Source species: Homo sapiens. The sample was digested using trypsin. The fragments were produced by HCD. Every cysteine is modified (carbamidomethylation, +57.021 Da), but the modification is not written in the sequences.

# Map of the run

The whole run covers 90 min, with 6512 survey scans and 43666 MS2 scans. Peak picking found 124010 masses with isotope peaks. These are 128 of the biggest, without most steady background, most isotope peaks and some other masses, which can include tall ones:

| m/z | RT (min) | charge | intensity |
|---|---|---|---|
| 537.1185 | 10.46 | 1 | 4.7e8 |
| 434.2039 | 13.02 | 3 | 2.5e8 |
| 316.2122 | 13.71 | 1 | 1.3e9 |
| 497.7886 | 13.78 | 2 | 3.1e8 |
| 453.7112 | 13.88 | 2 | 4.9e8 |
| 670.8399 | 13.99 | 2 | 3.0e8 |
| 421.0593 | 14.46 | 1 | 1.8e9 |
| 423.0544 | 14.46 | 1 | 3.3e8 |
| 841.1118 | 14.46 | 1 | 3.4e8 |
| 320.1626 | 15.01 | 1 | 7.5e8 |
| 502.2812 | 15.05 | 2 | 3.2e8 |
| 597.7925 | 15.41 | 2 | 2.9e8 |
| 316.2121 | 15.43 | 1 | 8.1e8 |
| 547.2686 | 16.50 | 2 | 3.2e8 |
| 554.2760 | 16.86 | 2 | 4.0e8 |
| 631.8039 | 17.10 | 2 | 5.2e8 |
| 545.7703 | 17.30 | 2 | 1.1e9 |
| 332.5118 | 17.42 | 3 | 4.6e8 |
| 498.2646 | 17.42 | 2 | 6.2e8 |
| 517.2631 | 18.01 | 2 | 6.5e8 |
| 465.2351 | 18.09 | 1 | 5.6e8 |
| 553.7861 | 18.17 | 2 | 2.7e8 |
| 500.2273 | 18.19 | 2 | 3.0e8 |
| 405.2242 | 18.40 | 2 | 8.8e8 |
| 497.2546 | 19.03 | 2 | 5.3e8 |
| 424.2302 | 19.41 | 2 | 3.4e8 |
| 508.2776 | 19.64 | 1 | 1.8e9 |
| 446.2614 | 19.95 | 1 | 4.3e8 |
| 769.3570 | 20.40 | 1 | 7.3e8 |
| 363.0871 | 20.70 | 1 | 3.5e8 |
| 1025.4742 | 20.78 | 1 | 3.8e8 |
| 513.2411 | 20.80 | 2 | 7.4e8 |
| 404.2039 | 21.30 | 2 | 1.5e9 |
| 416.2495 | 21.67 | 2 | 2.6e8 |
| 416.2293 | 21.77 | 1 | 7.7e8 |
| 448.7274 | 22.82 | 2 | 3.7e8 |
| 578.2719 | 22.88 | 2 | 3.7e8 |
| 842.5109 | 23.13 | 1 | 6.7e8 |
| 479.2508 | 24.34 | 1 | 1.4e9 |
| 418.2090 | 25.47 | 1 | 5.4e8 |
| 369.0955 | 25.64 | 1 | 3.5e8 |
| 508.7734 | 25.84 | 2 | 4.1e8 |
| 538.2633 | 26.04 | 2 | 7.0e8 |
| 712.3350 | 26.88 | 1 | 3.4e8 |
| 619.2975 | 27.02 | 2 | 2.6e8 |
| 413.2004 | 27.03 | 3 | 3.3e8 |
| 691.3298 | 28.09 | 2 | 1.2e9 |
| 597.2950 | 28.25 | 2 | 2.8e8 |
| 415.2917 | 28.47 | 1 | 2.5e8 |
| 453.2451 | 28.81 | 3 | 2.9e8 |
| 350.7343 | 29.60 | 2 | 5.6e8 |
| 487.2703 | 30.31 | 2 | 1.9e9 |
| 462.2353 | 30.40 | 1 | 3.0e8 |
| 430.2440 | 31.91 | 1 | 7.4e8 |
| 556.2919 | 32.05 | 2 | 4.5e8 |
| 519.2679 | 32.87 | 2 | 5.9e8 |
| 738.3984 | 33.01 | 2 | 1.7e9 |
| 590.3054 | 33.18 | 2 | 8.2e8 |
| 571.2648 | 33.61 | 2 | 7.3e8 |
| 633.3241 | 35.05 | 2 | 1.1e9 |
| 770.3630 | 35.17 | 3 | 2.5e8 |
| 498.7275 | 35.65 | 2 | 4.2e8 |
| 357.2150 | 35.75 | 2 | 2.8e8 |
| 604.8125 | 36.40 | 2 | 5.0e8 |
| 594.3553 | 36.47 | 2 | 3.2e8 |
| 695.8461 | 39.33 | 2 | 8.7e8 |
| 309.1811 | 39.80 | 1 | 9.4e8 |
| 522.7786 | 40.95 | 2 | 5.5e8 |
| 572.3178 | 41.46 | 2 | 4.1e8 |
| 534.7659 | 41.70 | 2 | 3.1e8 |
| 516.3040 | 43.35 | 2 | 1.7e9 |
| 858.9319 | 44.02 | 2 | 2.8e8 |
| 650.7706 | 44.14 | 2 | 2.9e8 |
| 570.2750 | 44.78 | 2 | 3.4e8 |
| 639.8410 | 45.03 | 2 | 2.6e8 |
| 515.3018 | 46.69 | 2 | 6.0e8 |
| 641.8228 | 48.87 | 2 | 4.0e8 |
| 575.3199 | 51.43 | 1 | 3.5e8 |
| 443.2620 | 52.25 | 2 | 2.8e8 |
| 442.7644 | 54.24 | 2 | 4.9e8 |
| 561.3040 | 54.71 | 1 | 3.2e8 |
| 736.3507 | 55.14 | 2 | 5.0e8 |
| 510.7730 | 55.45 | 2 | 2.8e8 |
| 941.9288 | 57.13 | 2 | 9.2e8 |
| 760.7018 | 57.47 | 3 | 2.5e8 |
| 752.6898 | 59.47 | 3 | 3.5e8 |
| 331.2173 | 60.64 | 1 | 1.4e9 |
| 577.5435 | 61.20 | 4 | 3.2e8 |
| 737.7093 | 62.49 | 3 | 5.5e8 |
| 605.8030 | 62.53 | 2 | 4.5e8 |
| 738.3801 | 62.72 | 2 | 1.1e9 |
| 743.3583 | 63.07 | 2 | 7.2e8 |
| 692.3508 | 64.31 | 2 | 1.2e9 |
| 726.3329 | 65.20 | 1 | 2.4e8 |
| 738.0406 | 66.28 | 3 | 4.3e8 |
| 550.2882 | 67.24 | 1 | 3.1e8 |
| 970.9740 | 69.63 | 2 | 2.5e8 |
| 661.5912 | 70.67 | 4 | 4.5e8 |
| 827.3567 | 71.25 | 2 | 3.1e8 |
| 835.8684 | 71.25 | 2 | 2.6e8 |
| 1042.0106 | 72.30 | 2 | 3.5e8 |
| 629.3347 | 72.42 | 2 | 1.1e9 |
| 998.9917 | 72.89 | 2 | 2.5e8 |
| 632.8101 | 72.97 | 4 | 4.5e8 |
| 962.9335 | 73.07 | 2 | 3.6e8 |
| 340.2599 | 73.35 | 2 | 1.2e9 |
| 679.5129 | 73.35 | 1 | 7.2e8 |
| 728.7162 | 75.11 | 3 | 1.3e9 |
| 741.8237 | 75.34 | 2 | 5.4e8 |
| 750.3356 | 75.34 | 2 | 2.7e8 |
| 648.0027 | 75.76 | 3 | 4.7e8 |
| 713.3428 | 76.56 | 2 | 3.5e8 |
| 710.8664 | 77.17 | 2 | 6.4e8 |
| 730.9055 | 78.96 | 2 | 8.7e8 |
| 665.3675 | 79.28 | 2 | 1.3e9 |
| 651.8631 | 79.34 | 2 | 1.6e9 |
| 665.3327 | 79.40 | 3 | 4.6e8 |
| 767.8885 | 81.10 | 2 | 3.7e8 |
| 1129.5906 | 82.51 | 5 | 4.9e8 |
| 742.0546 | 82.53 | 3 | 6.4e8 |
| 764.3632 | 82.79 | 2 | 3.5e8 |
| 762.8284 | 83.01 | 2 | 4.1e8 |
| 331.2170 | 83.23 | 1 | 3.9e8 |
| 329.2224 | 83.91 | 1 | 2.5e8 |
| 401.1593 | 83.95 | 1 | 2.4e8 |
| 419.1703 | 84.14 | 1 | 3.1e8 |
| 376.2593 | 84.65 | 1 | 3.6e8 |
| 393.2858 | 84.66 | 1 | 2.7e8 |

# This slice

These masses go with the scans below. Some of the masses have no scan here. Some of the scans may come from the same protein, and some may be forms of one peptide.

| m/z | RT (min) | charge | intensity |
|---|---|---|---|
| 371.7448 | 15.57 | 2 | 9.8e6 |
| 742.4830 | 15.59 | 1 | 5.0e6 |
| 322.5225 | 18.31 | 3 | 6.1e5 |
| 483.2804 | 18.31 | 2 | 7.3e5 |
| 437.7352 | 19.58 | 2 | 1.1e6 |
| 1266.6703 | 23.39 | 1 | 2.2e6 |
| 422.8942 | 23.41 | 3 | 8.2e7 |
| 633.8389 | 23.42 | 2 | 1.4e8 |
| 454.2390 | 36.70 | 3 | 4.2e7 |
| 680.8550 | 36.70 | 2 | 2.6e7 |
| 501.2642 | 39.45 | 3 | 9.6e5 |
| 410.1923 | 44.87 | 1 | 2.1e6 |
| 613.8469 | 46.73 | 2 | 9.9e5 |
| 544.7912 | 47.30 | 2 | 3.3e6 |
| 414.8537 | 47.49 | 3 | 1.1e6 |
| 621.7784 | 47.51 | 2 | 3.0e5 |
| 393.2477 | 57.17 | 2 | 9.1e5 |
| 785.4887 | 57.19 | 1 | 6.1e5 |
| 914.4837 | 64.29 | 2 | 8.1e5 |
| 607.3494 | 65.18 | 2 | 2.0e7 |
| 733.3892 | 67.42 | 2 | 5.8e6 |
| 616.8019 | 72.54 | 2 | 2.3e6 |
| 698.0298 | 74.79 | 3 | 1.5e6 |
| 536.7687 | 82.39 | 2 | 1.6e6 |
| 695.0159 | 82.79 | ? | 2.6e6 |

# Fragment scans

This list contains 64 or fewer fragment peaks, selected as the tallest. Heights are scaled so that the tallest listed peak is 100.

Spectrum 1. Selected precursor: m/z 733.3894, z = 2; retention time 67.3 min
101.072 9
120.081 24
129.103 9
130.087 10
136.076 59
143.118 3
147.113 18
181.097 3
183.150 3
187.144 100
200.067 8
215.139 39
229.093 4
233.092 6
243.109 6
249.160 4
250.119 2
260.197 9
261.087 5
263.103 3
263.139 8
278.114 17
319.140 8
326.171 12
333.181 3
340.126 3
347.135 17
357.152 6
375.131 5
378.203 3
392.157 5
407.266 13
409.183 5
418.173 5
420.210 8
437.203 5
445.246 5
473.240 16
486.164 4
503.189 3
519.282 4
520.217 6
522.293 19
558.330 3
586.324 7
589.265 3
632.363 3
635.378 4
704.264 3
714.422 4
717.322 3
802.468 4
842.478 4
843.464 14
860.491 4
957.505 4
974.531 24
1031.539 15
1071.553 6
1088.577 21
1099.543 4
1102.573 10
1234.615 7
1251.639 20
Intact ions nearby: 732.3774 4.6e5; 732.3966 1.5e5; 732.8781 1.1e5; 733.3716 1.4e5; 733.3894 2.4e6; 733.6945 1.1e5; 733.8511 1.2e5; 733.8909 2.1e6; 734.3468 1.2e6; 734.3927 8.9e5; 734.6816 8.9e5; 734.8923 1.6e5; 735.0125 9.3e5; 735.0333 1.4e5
Suggested sequence: TLYNNQPIDFLK (99%)
Fragment ions: {"immonium Q": 101.072, "immonium F": 120.081, "y1-H2O": 129.103, "y1-NH3": 130.087, "immonium Y": 136.076, "y1": 147.113, "a2": 187.144, "b2": 215.139, "internal NN": 229.093, "internal NQ": 243.109, "internal YN-CO": 250.119, "y2": 260.197, "internal DF": 263.103, "internal YN": 278.114, "internal PID": 326.171, "internal NNQ": 357.152, "b3": 378.203, "internal YNN": 392.157, "y3": 407.266, "internal PIDF": 473.240, "internal YNNQ": 520.217, "y4": 522.293, "internal PIDFL": 586.324, "b5-NH3": 589.265, "y5": 635.378, "y6-H2O": 714.422, "b6-NH3": 717.322, "y7-H2O": 842.478, "y7-NH3": 843.464, "y7": 860.491, "y8-NH3": 957.505, "y8": 974.531, "y9-NH3": 1071.553, "y9": 1088.577, "y10-NH3": 1234.615, "y10": 1251.639}

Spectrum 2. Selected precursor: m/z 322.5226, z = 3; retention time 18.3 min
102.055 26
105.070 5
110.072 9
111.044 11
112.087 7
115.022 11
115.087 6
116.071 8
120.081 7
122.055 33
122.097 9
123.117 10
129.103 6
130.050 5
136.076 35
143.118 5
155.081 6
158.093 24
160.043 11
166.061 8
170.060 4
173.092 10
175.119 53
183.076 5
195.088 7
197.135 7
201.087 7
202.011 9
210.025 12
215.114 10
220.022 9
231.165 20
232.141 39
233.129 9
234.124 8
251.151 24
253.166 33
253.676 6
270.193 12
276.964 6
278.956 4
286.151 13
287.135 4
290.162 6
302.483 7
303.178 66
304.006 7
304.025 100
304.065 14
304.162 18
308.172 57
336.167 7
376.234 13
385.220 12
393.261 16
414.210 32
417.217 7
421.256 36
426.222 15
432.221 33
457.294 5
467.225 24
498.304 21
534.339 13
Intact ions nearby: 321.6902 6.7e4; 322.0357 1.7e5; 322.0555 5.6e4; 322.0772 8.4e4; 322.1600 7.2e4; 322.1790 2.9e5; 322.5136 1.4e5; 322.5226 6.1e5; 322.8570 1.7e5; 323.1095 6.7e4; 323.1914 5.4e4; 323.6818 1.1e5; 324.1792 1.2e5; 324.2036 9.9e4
Suggested sequence: IHGLLEAGR (99%)
Fragment ions: {"immonium E": 102.055, "immonium H": 110.072, "immonium R-NH3": 112.087, "y1-NH3": 158.093, "y1": 175.119, "y2-NH3": 215.114, "y2": 232.141, "b2": 251.151, "y3-NH3": 286.151, "b3-H2O": 290.162, "y3": 303.178, "b3": 308.172, "a4": 393.261, "y4-H2O": 414.210, "b4": 421.256, "y4": 432.221, "b5": 534.339}

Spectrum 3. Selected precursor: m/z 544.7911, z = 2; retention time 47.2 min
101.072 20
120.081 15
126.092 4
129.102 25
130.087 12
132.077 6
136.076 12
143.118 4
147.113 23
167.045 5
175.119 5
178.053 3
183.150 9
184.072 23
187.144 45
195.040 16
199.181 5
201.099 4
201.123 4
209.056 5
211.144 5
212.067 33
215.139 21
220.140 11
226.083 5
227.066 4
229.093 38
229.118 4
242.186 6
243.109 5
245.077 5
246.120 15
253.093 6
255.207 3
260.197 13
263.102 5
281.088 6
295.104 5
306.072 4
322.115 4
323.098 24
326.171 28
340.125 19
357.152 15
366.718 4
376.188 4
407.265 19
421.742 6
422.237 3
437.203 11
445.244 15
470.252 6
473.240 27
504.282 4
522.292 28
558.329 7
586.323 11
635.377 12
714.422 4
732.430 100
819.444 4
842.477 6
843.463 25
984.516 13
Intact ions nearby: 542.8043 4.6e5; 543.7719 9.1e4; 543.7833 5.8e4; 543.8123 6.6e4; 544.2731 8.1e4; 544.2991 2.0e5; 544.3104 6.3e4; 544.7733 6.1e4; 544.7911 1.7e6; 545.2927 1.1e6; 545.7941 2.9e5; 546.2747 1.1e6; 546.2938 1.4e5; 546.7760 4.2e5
Against scan 1, the neutral mass is about 377.20 Da lighter. The peaks in common include scan 1's y1, y2, y3, y4 and y5.
Suggested sequence: NNQPIDFLK (99%)
Fragment ions: {"immonium Q": 101.072, "immonium F": 120.081, "y1-H2O": 129.102, "y1-NH3": 130.087, "y1": 147.113, "internal PI-CO": 183.150, "a2": 201.099, "internal ID-CO": 201.123, "internal PI": 211.144, "b2-NH3": 212.067, "b2": 229.093, "internal ID": 229.118, "y2-H2O": 242.186, "internal NQ": 243.109, "y2": 260.197, "internal DF": 263.102, "internal PID": 326.171, "b3-NH3": 340.125, "b3": 357.152, "y6^2": 366.718, "internal IDF": 376.188, "y3": 407.265, "y7-H2O^2": 421.742, "y7-NH3^2": 422.237, "internal PIDF": 473.240, "y4-H2O": 504.282, "y4": 522.292, "internal PIDFL": 586.323, "y5": 635.377, "y6-H2O": 714.422, "y6": 732.430, "y7-H2O": 842.477, "y7-NH3": 843.463}

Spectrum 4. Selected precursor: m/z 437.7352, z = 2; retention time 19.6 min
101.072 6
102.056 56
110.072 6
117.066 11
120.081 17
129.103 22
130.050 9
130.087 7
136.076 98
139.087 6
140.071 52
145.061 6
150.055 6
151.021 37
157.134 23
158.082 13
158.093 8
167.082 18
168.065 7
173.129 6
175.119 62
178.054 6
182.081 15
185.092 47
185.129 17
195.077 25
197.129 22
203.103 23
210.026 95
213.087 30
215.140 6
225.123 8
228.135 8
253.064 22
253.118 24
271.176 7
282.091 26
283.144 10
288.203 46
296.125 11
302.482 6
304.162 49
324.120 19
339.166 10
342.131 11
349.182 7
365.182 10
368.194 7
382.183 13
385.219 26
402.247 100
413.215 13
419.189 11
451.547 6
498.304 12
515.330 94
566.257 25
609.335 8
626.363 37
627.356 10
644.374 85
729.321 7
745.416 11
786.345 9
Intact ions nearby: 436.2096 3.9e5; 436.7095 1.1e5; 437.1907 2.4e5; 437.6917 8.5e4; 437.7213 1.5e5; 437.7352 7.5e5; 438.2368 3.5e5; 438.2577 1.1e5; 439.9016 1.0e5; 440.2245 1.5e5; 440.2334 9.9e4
Suggested sequence: ETELNLR (99%)
Fragment ions: {"a1": 102.056, "y1-NH3": 158.093, "y1": 175.119, "a2": 203.103, "b2-H2O": 213.087, "internal LN": 228.135, "y2-NH3": 271.176, "y2": 288.203, "b3-H2O": 342.131, "y3-NH3": 385.219, "y3": 402.247, "y4-NH3": 498.304, "y4": 515.330, "y5-H2O": 626.363, "y5": 644.374, "y6": 745.416}

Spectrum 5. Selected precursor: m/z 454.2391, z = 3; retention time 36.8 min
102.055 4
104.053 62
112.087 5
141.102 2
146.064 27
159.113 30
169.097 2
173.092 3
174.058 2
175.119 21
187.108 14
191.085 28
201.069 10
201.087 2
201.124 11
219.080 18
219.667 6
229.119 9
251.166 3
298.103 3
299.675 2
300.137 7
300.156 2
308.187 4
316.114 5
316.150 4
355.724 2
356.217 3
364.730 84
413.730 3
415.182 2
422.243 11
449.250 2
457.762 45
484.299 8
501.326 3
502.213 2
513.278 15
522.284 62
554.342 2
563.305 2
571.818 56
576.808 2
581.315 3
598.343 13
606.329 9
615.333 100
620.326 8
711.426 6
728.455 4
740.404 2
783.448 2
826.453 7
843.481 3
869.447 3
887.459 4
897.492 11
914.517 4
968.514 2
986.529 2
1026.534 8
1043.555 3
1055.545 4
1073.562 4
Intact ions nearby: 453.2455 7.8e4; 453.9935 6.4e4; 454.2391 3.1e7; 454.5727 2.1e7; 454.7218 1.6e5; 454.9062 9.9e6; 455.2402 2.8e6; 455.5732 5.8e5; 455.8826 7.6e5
Suggested sequence: MSVEADINGLRR (99%)
Fragment ions: {"immonium E": 102.055, "immonium M": 104.053, "immonium R-NH3": 112.087, "internal SV-CO": 159.113, "internal SV-H2O": 169.097, "internal EA-CO": 173.092, "y1": 175.119, "internal SV": 187.108, "a2": 191.085, "b2-H2O": 201.069, "internal EA": 201.087, "internal VE-CO": 201.124, "b2": 219.080, "internal VE": 229.119, "y4^2": 251.166, "internal EAD-H2O": 298.103, "y5-NH3^2": 299.675, "b3-H2O": 300.137, "internal VEA": 300.156, "y5^2": 308.187, "internal EAD": 316.114, "internal SVE": 316.150, "y6-NH3^2": 356.217, "y6^2": 364.730, "y7-NH3^2": 413.730, "internal VEAD": 415.182, "y7^2": 422.243, "y8-NH3^2": 449.250, "y8^2": 457.762, "y4-NH3": 484.299, "y4": 501.326, "y9-H2O^2": 513.278, "y9^2": 522.284, "y10-NH3^2": 563.305, "y10^2": 571.818, "y5-NH3": 598.343, "y11-H2O^2": 606.329, "y11^2": 615.333, "y6-NH3": 711.426, "y6": 728.455, "y7-NH3": 826.453, "y7": 843.481, "y8-NH3": 897.492, "y8": 914.517, "y9-NH3": 1026.534, "y9": 1043.555}

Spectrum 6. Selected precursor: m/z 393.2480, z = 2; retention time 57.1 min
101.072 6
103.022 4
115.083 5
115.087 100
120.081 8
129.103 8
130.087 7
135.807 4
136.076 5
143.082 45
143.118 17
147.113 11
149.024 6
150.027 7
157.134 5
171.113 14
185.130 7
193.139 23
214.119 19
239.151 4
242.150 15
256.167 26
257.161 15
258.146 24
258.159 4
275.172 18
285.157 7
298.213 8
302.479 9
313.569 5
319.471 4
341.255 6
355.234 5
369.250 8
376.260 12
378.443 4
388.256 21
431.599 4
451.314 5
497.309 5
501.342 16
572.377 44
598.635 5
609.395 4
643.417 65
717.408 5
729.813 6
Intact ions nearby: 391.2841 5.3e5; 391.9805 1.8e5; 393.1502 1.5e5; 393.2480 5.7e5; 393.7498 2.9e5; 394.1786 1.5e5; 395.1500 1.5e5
Suggested sequence: (+43.01)-VAALIQK (85%)
Fragment ions: {"immonium Q": 101.072, "a1": 115.087, "y1-H2O": 129.103, "y1-NH3": 130.087, "b1": 143.082, "y1": 147.113, "internal AL-CO": 157.134, "internal AL": 185.130, "b2": 214.119, "internal IQ": 242.150, "internal AAL": 256.167, "a3": 257.161, "y2-NH3": 258.146, "y2": 275.172, "b3": 285.157, "internal ALI": 298.213, "internal LIQ": 355.234, "internal AALI": 369.250, "y3": 388.256, "y4": 501.342, "y5": 572.377, "y6": 643.417}

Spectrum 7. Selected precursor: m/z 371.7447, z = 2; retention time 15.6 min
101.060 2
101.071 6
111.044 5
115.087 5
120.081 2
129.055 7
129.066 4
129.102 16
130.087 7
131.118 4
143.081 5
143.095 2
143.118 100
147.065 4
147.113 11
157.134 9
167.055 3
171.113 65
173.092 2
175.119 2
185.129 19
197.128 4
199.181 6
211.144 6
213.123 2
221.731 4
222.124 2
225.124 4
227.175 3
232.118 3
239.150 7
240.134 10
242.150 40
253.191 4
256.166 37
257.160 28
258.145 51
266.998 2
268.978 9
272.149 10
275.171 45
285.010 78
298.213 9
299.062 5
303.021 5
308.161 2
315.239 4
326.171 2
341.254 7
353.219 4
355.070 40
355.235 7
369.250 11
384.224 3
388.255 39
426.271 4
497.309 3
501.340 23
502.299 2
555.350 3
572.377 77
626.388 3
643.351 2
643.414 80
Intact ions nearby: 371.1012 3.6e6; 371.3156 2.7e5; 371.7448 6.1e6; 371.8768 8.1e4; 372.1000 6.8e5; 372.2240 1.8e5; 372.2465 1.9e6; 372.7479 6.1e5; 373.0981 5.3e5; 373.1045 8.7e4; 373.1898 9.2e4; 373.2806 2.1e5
Relative to scan 6, the neutral mass is about 43.01 Da lighter. Recurring here: that scan's y1, y2, y3, y4, y5 and y6. Moved by the same mass: that scan's b2 to 171.113, b3 to 242.150.
Suggested sequence: VAALIQK (99%)
Fragment ions: {"immonium Q": 101.071, "internal AA-CO": 115.087, "y1-H2O": 129.102, "y1-NH3": 130.087, "internal AA": 143.081, "a2": 143.118, "y1": 147.113, "internal AL-CO": 157.134, "b2": 171.113, "internal AL": 185.129, "internal LI-CO": 199.181, "internal LI": 227.175, "b3": 242.150, "internal AAL": 256.166, "y2-H2O": 257.160, "y2-NH3": 258.145, "y2": 275.171, "internal ALI": 298.213, "b4": 355.235, "internal AALI": 369.250, "y3": 388.255, "internal ALIQ": 426.271, "y4": 501.340, "y5-NH3": 555.350, "y5": 572.377, "y6-NH3": 626.388, "y6": 643.414}

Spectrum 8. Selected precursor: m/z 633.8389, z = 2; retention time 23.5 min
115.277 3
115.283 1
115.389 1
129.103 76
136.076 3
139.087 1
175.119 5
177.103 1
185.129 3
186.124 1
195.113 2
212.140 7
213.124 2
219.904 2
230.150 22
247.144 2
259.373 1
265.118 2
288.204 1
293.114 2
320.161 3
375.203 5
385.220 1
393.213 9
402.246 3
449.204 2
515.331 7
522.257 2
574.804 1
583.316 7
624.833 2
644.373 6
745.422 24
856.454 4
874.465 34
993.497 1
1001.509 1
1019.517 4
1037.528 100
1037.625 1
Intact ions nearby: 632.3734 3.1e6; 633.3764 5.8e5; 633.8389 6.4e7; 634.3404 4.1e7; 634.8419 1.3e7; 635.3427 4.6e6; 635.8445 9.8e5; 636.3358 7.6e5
Against scan 4, the neutral mass is about 392.21 Da heavier. The peaks in common include scan 4's y1, y2, y3, y4, y5 and y6.
Suggested sequence: TKYETELNLR (99%)
Fragment ions: {"immonium Y": 136.076, "y1": 175.119, "b2-H2O": 212.140, "b2-NH3": 213.124, "b2": 230.150, "internal YE-CO": 265.118, "y2": 288.204, "internal YE": 293.114, "b3-H2O": 375.203, "y3-NH3": 385.220, "b3": 393.213, "y3": 402.246, "y4": 515.331, "b4": 522.257, "y9-NH3^2": 574.804, "y9^2": 583.316, "p-H2O^2": 624.833, "y5": 644.373, "y6": 745.422, "y7-H2O": 856.454, "y7": 874.465, "y8-H2O": 1019.517, "y8": 1037.528}

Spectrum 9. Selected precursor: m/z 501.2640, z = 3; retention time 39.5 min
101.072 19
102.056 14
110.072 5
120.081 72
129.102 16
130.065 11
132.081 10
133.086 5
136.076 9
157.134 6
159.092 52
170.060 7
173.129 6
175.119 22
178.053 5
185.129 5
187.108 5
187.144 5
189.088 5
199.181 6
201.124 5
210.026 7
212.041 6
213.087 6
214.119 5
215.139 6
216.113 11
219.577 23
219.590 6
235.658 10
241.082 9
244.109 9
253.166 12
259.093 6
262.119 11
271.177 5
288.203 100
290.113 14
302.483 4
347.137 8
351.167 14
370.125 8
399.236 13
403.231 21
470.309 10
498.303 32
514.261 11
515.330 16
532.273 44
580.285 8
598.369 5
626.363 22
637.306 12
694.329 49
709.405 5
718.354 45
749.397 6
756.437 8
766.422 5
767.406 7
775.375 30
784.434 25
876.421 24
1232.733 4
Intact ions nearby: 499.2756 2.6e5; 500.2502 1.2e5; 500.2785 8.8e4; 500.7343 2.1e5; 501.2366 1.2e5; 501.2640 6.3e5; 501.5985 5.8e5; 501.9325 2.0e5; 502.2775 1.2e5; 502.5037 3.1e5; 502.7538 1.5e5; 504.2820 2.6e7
Suggested sequence: LREVQTGWEDLR (99%)
Fragment ions: {"immonium Q": 101.072, "immonium E": 102.056, "immonium W": 159.092, "y1": 175.119, "internal GW-CO": 216.113, "internal GW": 244.109, "b2-NH3": 253.166, "y2-NH3": 271.177, "y2": 288.203, "y5-NH3^2": 351.167, "b3": 399.236, "y3": 403.231, "a4": 470.309, "b4": 498.303, "y4-H2O": 514.261, "y4": 532.273, "a5": 598.369, "b5": 626.363, "b6-H2O": 709.405, "y5": 718.354, "a7": 756.437, "b7-H2O": 766.422, "b7-NH3": 767.406, "y6": 775.375, "b7": 784.434, "y7": 876.421}

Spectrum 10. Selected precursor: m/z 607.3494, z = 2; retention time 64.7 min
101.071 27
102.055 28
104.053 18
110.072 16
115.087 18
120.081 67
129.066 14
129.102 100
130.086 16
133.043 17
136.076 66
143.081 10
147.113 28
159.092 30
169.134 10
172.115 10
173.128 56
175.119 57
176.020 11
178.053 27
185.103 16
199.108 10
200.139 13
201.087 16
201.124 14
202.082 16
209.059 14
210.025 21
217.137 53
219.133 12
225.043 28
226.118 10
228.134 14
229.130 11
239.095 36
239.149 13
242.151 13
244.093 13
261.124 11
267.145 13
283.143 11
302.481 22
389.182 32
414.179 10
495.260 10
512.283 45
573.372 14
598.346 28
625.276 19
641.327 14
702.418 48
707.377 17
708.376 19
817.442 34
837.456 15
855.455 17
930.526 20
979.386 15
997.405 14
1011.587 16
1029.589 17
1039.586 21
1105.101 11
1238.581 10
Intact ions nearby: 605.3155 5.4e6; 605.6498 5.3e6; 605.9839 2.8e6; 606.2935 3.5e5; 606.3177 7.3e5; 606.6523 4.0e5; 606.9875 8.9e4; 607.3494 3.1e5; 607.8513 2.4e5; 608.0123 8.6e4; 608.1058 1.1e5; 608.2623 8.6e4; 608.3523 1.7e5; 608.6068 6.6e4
Suggested sequence: (+27.99)-RVLDELTLAR (85%)
Fragment ions: {"immonium E": 102.055, "y1": 175.119, "b1": 185.103, "y2-NH3": 229.130, "b2-NH3": 267.145, "b4-NH3": 495.260, "b4": 512.283, "y5": 573.372, "p-H2O^2": 598.346, "b5": 641.327, "y6": 702.418, "y7": 817.442, "b7-H2O": 837.456, "b7": 855.455, "y8": 930.526, "y9-H2O": 1011.587, "y9": 1029.589, "b9": 1039.586}

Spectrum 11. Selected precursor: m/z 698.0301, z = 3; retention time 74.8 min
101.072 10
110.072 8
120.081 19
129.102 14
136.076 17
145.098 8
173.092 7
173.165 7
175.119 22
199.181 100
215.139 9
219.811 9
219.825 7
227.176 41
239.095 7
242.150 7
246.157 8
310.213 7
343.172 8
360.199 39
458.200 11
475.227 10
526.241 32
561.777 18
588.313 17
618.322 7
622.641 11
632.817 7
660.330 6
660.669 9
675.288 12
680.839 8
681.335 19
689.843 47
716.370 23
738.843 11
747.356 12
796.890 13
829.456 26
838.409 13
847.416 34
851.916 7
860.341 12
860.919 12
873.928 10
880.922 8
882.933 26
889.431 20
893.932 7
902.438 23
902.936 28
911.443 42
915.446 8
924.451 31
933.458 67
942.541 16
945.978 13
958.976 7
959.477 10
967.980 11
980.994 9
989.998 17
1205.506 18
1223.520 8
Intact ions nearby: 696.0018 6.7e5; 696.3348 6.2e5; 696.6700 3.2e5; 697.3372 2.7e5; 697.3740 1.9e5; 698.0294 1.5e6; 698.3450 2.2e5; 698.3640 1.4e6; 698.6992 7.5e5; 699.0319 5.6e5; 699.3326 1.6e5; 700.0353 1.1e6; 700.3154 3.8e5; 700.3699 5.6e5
Suggested sequence: unassigned

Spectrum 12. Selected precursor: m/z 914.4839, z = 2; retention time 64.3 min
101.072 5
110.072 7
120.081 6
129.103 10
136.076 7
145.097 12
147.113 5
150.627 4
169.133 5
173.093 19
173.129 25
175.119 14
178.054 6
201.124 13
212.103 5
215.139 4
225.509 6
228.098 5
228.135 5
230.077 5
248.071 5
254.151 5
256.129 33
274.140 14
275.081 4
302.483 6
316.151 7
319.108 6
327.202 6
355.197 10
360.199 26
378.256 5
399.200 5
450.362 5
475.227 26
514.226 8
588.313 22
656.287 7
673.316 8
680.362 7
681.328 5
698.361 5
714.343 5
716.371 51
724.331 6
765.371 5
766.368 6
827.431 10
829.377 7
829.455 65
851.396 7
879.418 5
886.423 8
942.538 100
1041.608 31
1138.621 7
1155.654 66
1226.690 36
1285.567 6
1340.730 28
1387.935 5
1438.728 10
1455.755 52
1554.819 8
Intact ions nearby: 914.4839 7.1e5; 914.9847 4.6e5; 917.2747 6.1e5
Suggested sequence: TATVDNANVLLQIDNAR (99%)
Fragment ions: {"immonium Q": 101.072, "a2": 145.097, "b2": 173.093, "internal TV-CO": 173.129, "y1": 175.119, "internal TV": 201.124, "internal DN": 230.077, "b3-H2O": 256.129, "b3": 274.140, "internal TVD": 316.151, "internal NVL": 327.202, "b4-H2O": 355.197, "y3": 360.199, "internal NANV": 399.200, "y4": 475.227, "y5": 588.313, "b7-NH3": 656.287, "b7": 673.316, "y6-H2O": 698.361, "y6": 716.371, "y7": 829.455, "b9": 886.423, "y8": 942.538, "y9": 1041.608, "y10-NH3": 1138.621, "y10": 1155.654, "y11": 1226.690, "y12": 1340.730, "y13-NH3": 1438.728, "y13": 1455.755, "y14": 1554.819}

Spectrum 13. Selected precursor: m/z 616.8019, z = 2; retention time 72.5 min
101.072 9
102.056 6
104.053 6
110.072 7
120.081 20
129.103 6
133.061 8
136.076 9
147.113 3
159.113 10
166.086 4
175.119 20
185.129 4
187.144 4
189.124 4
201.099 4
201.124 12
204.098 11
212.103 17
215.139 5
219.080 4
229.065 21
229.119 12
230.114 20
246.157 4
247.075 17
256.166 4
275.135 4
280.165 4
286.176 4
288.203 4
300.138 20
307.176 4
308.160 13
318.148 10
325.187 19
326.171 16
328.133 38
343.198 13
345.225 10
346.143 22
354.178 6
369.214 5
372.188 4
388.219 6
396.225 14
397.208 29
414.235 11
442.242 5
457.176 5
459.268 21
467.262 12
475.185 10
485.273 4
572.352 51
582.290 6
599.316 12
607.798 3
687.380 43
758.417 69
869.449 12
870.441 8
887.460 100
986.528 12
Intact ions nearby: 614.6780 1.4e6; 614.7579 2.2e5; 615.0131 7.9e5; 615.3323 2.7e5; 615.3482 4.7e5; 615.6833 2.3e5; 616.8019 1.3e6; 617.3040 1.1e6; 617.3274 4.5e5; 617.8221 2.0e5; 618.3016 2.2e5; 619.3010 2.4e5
Suggested sequence: (+27.99)-MSVEADINGLR (85%)
Fragment ions: {"immonium E": 102.056, "immonium M": 104.053, "y1": 175.119, "internal VE-CO": 201.124, "a2": 219.080, "b2-H2O": 229.065, "internal VE": 229.119, "b2": 247.075, "y2": 288.203, "a3": 318.148, "b3-H2O": 328.133, "y3": 345.225, "b3": 346.143, "y4-NH3": 442.242, "b4-H2O": 457.176, "y4": 459.268, "b4": 475.185, "y5": 572.352, "p-H2O^2": 607.798, "y6": 687.380, "y7": 758.417, "y8-H2O": 869.449, "y8-NH3": 870.441, "y8": 887.460, "y9": 986.528}

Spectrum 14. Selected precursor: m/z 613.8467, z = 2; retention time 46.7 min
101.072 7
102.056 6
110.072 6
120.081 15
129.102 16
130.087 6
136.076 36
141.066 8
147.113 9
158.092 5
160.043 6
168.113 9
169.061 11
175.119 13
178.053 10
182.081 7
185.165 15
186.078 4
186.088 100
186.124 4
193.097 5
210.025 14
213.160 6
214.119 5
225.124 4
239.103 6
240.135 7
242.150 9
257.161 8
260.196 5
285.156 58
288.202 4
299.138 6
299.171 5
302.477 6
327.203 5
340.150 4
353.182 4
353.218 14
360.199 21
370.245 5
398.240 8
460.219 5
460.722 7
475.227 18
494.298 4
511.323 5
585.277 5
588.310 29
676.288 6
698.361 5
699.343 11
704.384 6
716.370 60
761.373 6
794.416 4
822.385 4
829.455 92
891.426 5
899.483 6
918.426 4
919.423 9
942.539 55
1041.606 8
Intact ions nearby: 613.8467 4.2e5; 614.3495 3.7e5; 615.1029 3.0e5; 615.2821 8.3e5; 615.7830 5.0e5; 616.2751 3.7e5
Suggested sequence: ANVILQIDNAR (50%); else ANVLLQIDNAR (50%)
These differ only by I and L, which have the same mass.
Fragment ions for the first candidate: {"immonium Q": 101.072, "a2": 158.092, "b2-NH3": 169.061, "y1": 175.119, "internal VI-CO": 185.165, "b2": 186.088, "internal NV-CO": 186.124, "internal VI": 213.160, "internal NV": 214.119, "internal LQ": 242.150, "a3": 257.161, "b3": 285.156, "internal NVI": 327.203, "y3": 360.199, "a4": 370.245, "b4": 398.240, "y4": 475.227, "b5-NH3": 494.298, "b5": 511.323, "y5": 588.310, "y6-H2O": 698.361, "y6-NH3": 699.343, "y6": 716.370, "y7": 829.455, "y8": 942.539, "y9": 1041.606}

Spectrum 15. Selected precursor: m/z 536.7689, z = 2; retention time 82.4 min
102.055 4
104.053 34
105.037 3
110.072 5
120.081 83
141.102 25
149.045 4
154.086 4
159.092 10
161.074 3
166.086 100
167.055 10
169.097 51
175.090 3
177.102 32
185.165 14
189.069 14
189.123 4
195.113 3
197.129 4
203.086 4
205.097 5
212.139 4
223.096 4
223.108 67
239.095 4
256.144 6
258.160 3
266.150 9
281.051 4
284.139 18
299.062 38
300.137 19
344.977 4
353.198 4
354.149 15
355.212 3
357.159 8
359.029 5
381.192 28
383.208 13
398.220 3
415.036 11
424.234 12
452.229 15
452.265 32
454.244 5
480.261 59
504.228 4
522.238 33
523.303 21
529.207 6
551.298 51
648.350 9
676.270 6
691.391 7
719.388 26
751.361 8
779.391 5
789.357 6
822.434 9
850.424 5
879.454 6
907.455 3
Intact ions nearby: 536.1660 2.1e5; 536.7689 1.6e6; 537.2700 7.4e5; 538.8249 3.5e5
Suggested sequence: APPWVPAMGF (99%)
Fragment ions: {"immonium M": 104.053, "immonium F": 120.081, "a2": 141.102, "immonium W": 159.092, "internal MG-CO": 161.074, "y1": 166.086, "b2": 169.097, "internal AM-CO": 175.090, "internal MG": 189.069, "internal PP": 195.113, "internal VP": 197.129, "internal AM": 203.086, "y2-H2O": 205.097, "y2": 223.108, "internal PW-CO": 256.144, "b3": 266.150, "internal PW": 284.139, "internal PAM": 300.137, "y3": 354.149, "internal PAMG": 357.159, "internal PPW": 381.192, "internal PWV": 383.208, "a4": 424.234, "b4": 452.229, "internal WVPA": 454.244, "internal PPWV": 480.261, "y5": 522.238, "a5": 523.303, "b5": 551.298, "b6": 648.350, "a7": 691.391, "b7": 719.388, "a8": 822.434, "b8": 850.424, "a9": 879.454, "b9": 907.455}

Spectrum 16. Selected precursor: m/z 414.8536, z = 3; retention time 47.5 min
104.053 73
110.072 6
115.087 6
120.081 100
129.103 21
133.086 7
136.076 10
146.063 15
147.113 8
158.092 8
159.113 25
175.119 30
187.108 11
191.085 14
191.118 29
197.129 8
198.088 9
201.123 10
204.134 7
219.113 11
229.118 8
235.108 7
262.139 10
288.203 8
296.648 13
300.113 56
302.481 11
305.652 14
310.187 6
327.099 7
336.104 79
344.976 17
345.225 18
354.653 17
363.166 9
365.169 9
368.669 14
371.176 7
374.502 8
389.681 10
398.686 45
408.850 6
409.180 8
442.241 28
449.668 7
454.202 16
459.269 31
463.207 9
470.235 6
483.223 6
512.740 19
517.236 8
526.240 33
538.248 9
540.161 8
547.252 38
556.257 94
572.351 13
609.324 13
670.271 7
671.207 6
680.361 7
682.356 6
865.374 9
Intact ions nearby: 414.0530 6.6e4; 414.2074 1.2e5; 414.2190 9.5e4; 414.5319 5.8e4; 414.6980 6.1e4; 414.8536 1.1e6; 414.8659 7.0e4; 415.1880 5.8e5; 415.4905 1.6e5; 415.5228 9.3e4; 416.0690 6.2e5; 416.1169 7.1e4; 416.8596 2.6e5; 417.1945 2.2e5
Relative to scan 13, this peptide measures about 9.95 Da heavier. The peaks in common include scan 13's y1, y2, y3, y4 and y5.
Suggested sequence: MSVEADINGLR with a calcium ion in place of two protons (+37.947 Da) (unlocalised) (90%)
Fragment ions: {"immonium M": 104.053, "y1-NH3": 158.092, "internal SV-CO": 159.113, "y1": 175.119, "internal SV": 187.108, "a2": 191.085, "internal VE-CO": 201.123, "internal VE": 229.118, "y2": 288.203, "y3": 345.225, "y6-NH3^2": 354.653, "y6^2": 363.166, "y10^3": 371.176, "y7-H2O^2": 389.681, "y7^2": 398.686, "p-H2O^3": 408.850, "p-NH3^3": 409.180, "y4-NH3": 442.241, "y8-H2O^2": 454.202, "y4": 459.269, "y8^2": 463.207, "y9^2": 512.740, "y10-H2O^2": 547.252, "y10^2": 556.257, "y5": 572.351, "b6": 671.207}

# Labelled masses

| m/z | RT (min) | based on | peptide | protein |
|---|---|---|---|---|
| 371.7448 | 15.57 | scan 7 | VAALIQK | BLMH (or a close relative) |
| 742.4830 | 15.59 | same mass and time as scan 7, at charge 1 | VAALIQK | BLMH (or a close relative) |
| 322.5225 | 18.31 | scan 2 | IHGLLEAGR | SPTBN2 |
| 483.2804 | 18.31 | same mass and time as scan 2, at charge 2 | IHGLLEAGR | SPTBN2 |
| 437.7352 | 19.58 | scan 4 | ETELNLR | KRT14 (or a close relative) |
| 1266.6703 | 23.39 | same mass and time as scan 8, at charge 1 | TKYETELNLR | KRT14 (or a close relative) |
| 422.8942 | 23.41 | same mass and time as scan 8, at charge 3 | TKYETELNLR | KRT14 (or a close relative) |
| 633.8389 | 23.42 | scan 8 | TKYETELNLR | KRT14 (or a close relative) |
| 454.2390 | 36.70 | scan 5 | MSVEADINGLRR | KRT14 (or a close relative) |
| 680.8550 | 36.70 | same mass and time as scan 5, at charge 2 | MSVEADINGLRR | KRT14 (or a close relative) |
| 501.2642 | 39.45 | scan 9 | LREVQTGWEDLR | SPTBN2 |
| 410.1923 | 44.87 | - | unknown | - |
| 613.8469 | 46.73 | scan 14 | ANVILQIDNAR (I or L uncertain) | KRT14 (or a close relative) |
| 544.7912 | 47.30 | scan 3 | NNQPIDFLK | BLMH |
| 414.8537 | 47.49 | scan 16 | MSVEADINGLR with a calcium ion in place of two protons (+37.947 Da) (unlocalised) | KRT14 (or a close relative) |
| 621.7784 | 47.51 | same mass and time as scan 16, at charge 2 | MSVEADINGLR with a calcium ion in place of two protons (+37.947 Da); the site is not settled | KRT14 (or a close relative) |
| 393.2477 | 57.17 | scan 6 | (+43.01)-VAALIQK | BLMH (or a close relative) |
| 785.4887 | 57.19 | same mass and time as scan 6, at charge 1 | (+43.01)-VAALIQK | BLMH (or a close relative) |
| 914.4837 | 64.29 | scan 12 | TATVDNANVLLQIDNAR | KRT14 (or a close relative) |
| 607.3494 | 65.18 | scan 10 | (+27.99)-RVLDELTLAR | KRT14 (or a close relative) |
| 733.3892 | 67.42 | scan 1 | TLYNNQPIDFLK | BLMH |
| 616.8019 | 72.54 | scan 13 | (+27.99)-MSVEADINGLR | KRT14 (or a close relative) |
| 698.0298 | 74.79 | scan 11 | unknown | - |
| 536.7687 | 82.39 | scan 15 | APPWVPAMGF | TSPO |
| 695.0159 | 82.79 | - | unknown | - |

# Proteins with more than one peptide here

- Scans 1, 3, 6 and 7: 3 peptides of Bleomycin hydrolase (BLMH, Q13867). These scans cover residues 11-17 and 298-309 of its 455 residues. 1 of the peptides could also come from a close relative.
- Scans 2 and 9: 2 peptides of Spectrin beta chain, non-erythrocytic 2 (SPTBN2, O15020). These scans cover residues 1040-1051 and 1228-1236 of its 2390 residues.
- Scans 4, 5, 8, 10, 12, 13, 14 and 16: 7 peptides of Keratin, type I cytoskeletal 14 (KRT14, P02533). These scans cover residues 178-194 and 202-232 of its 472 residues. 4 of the peptides could also come from a close relative.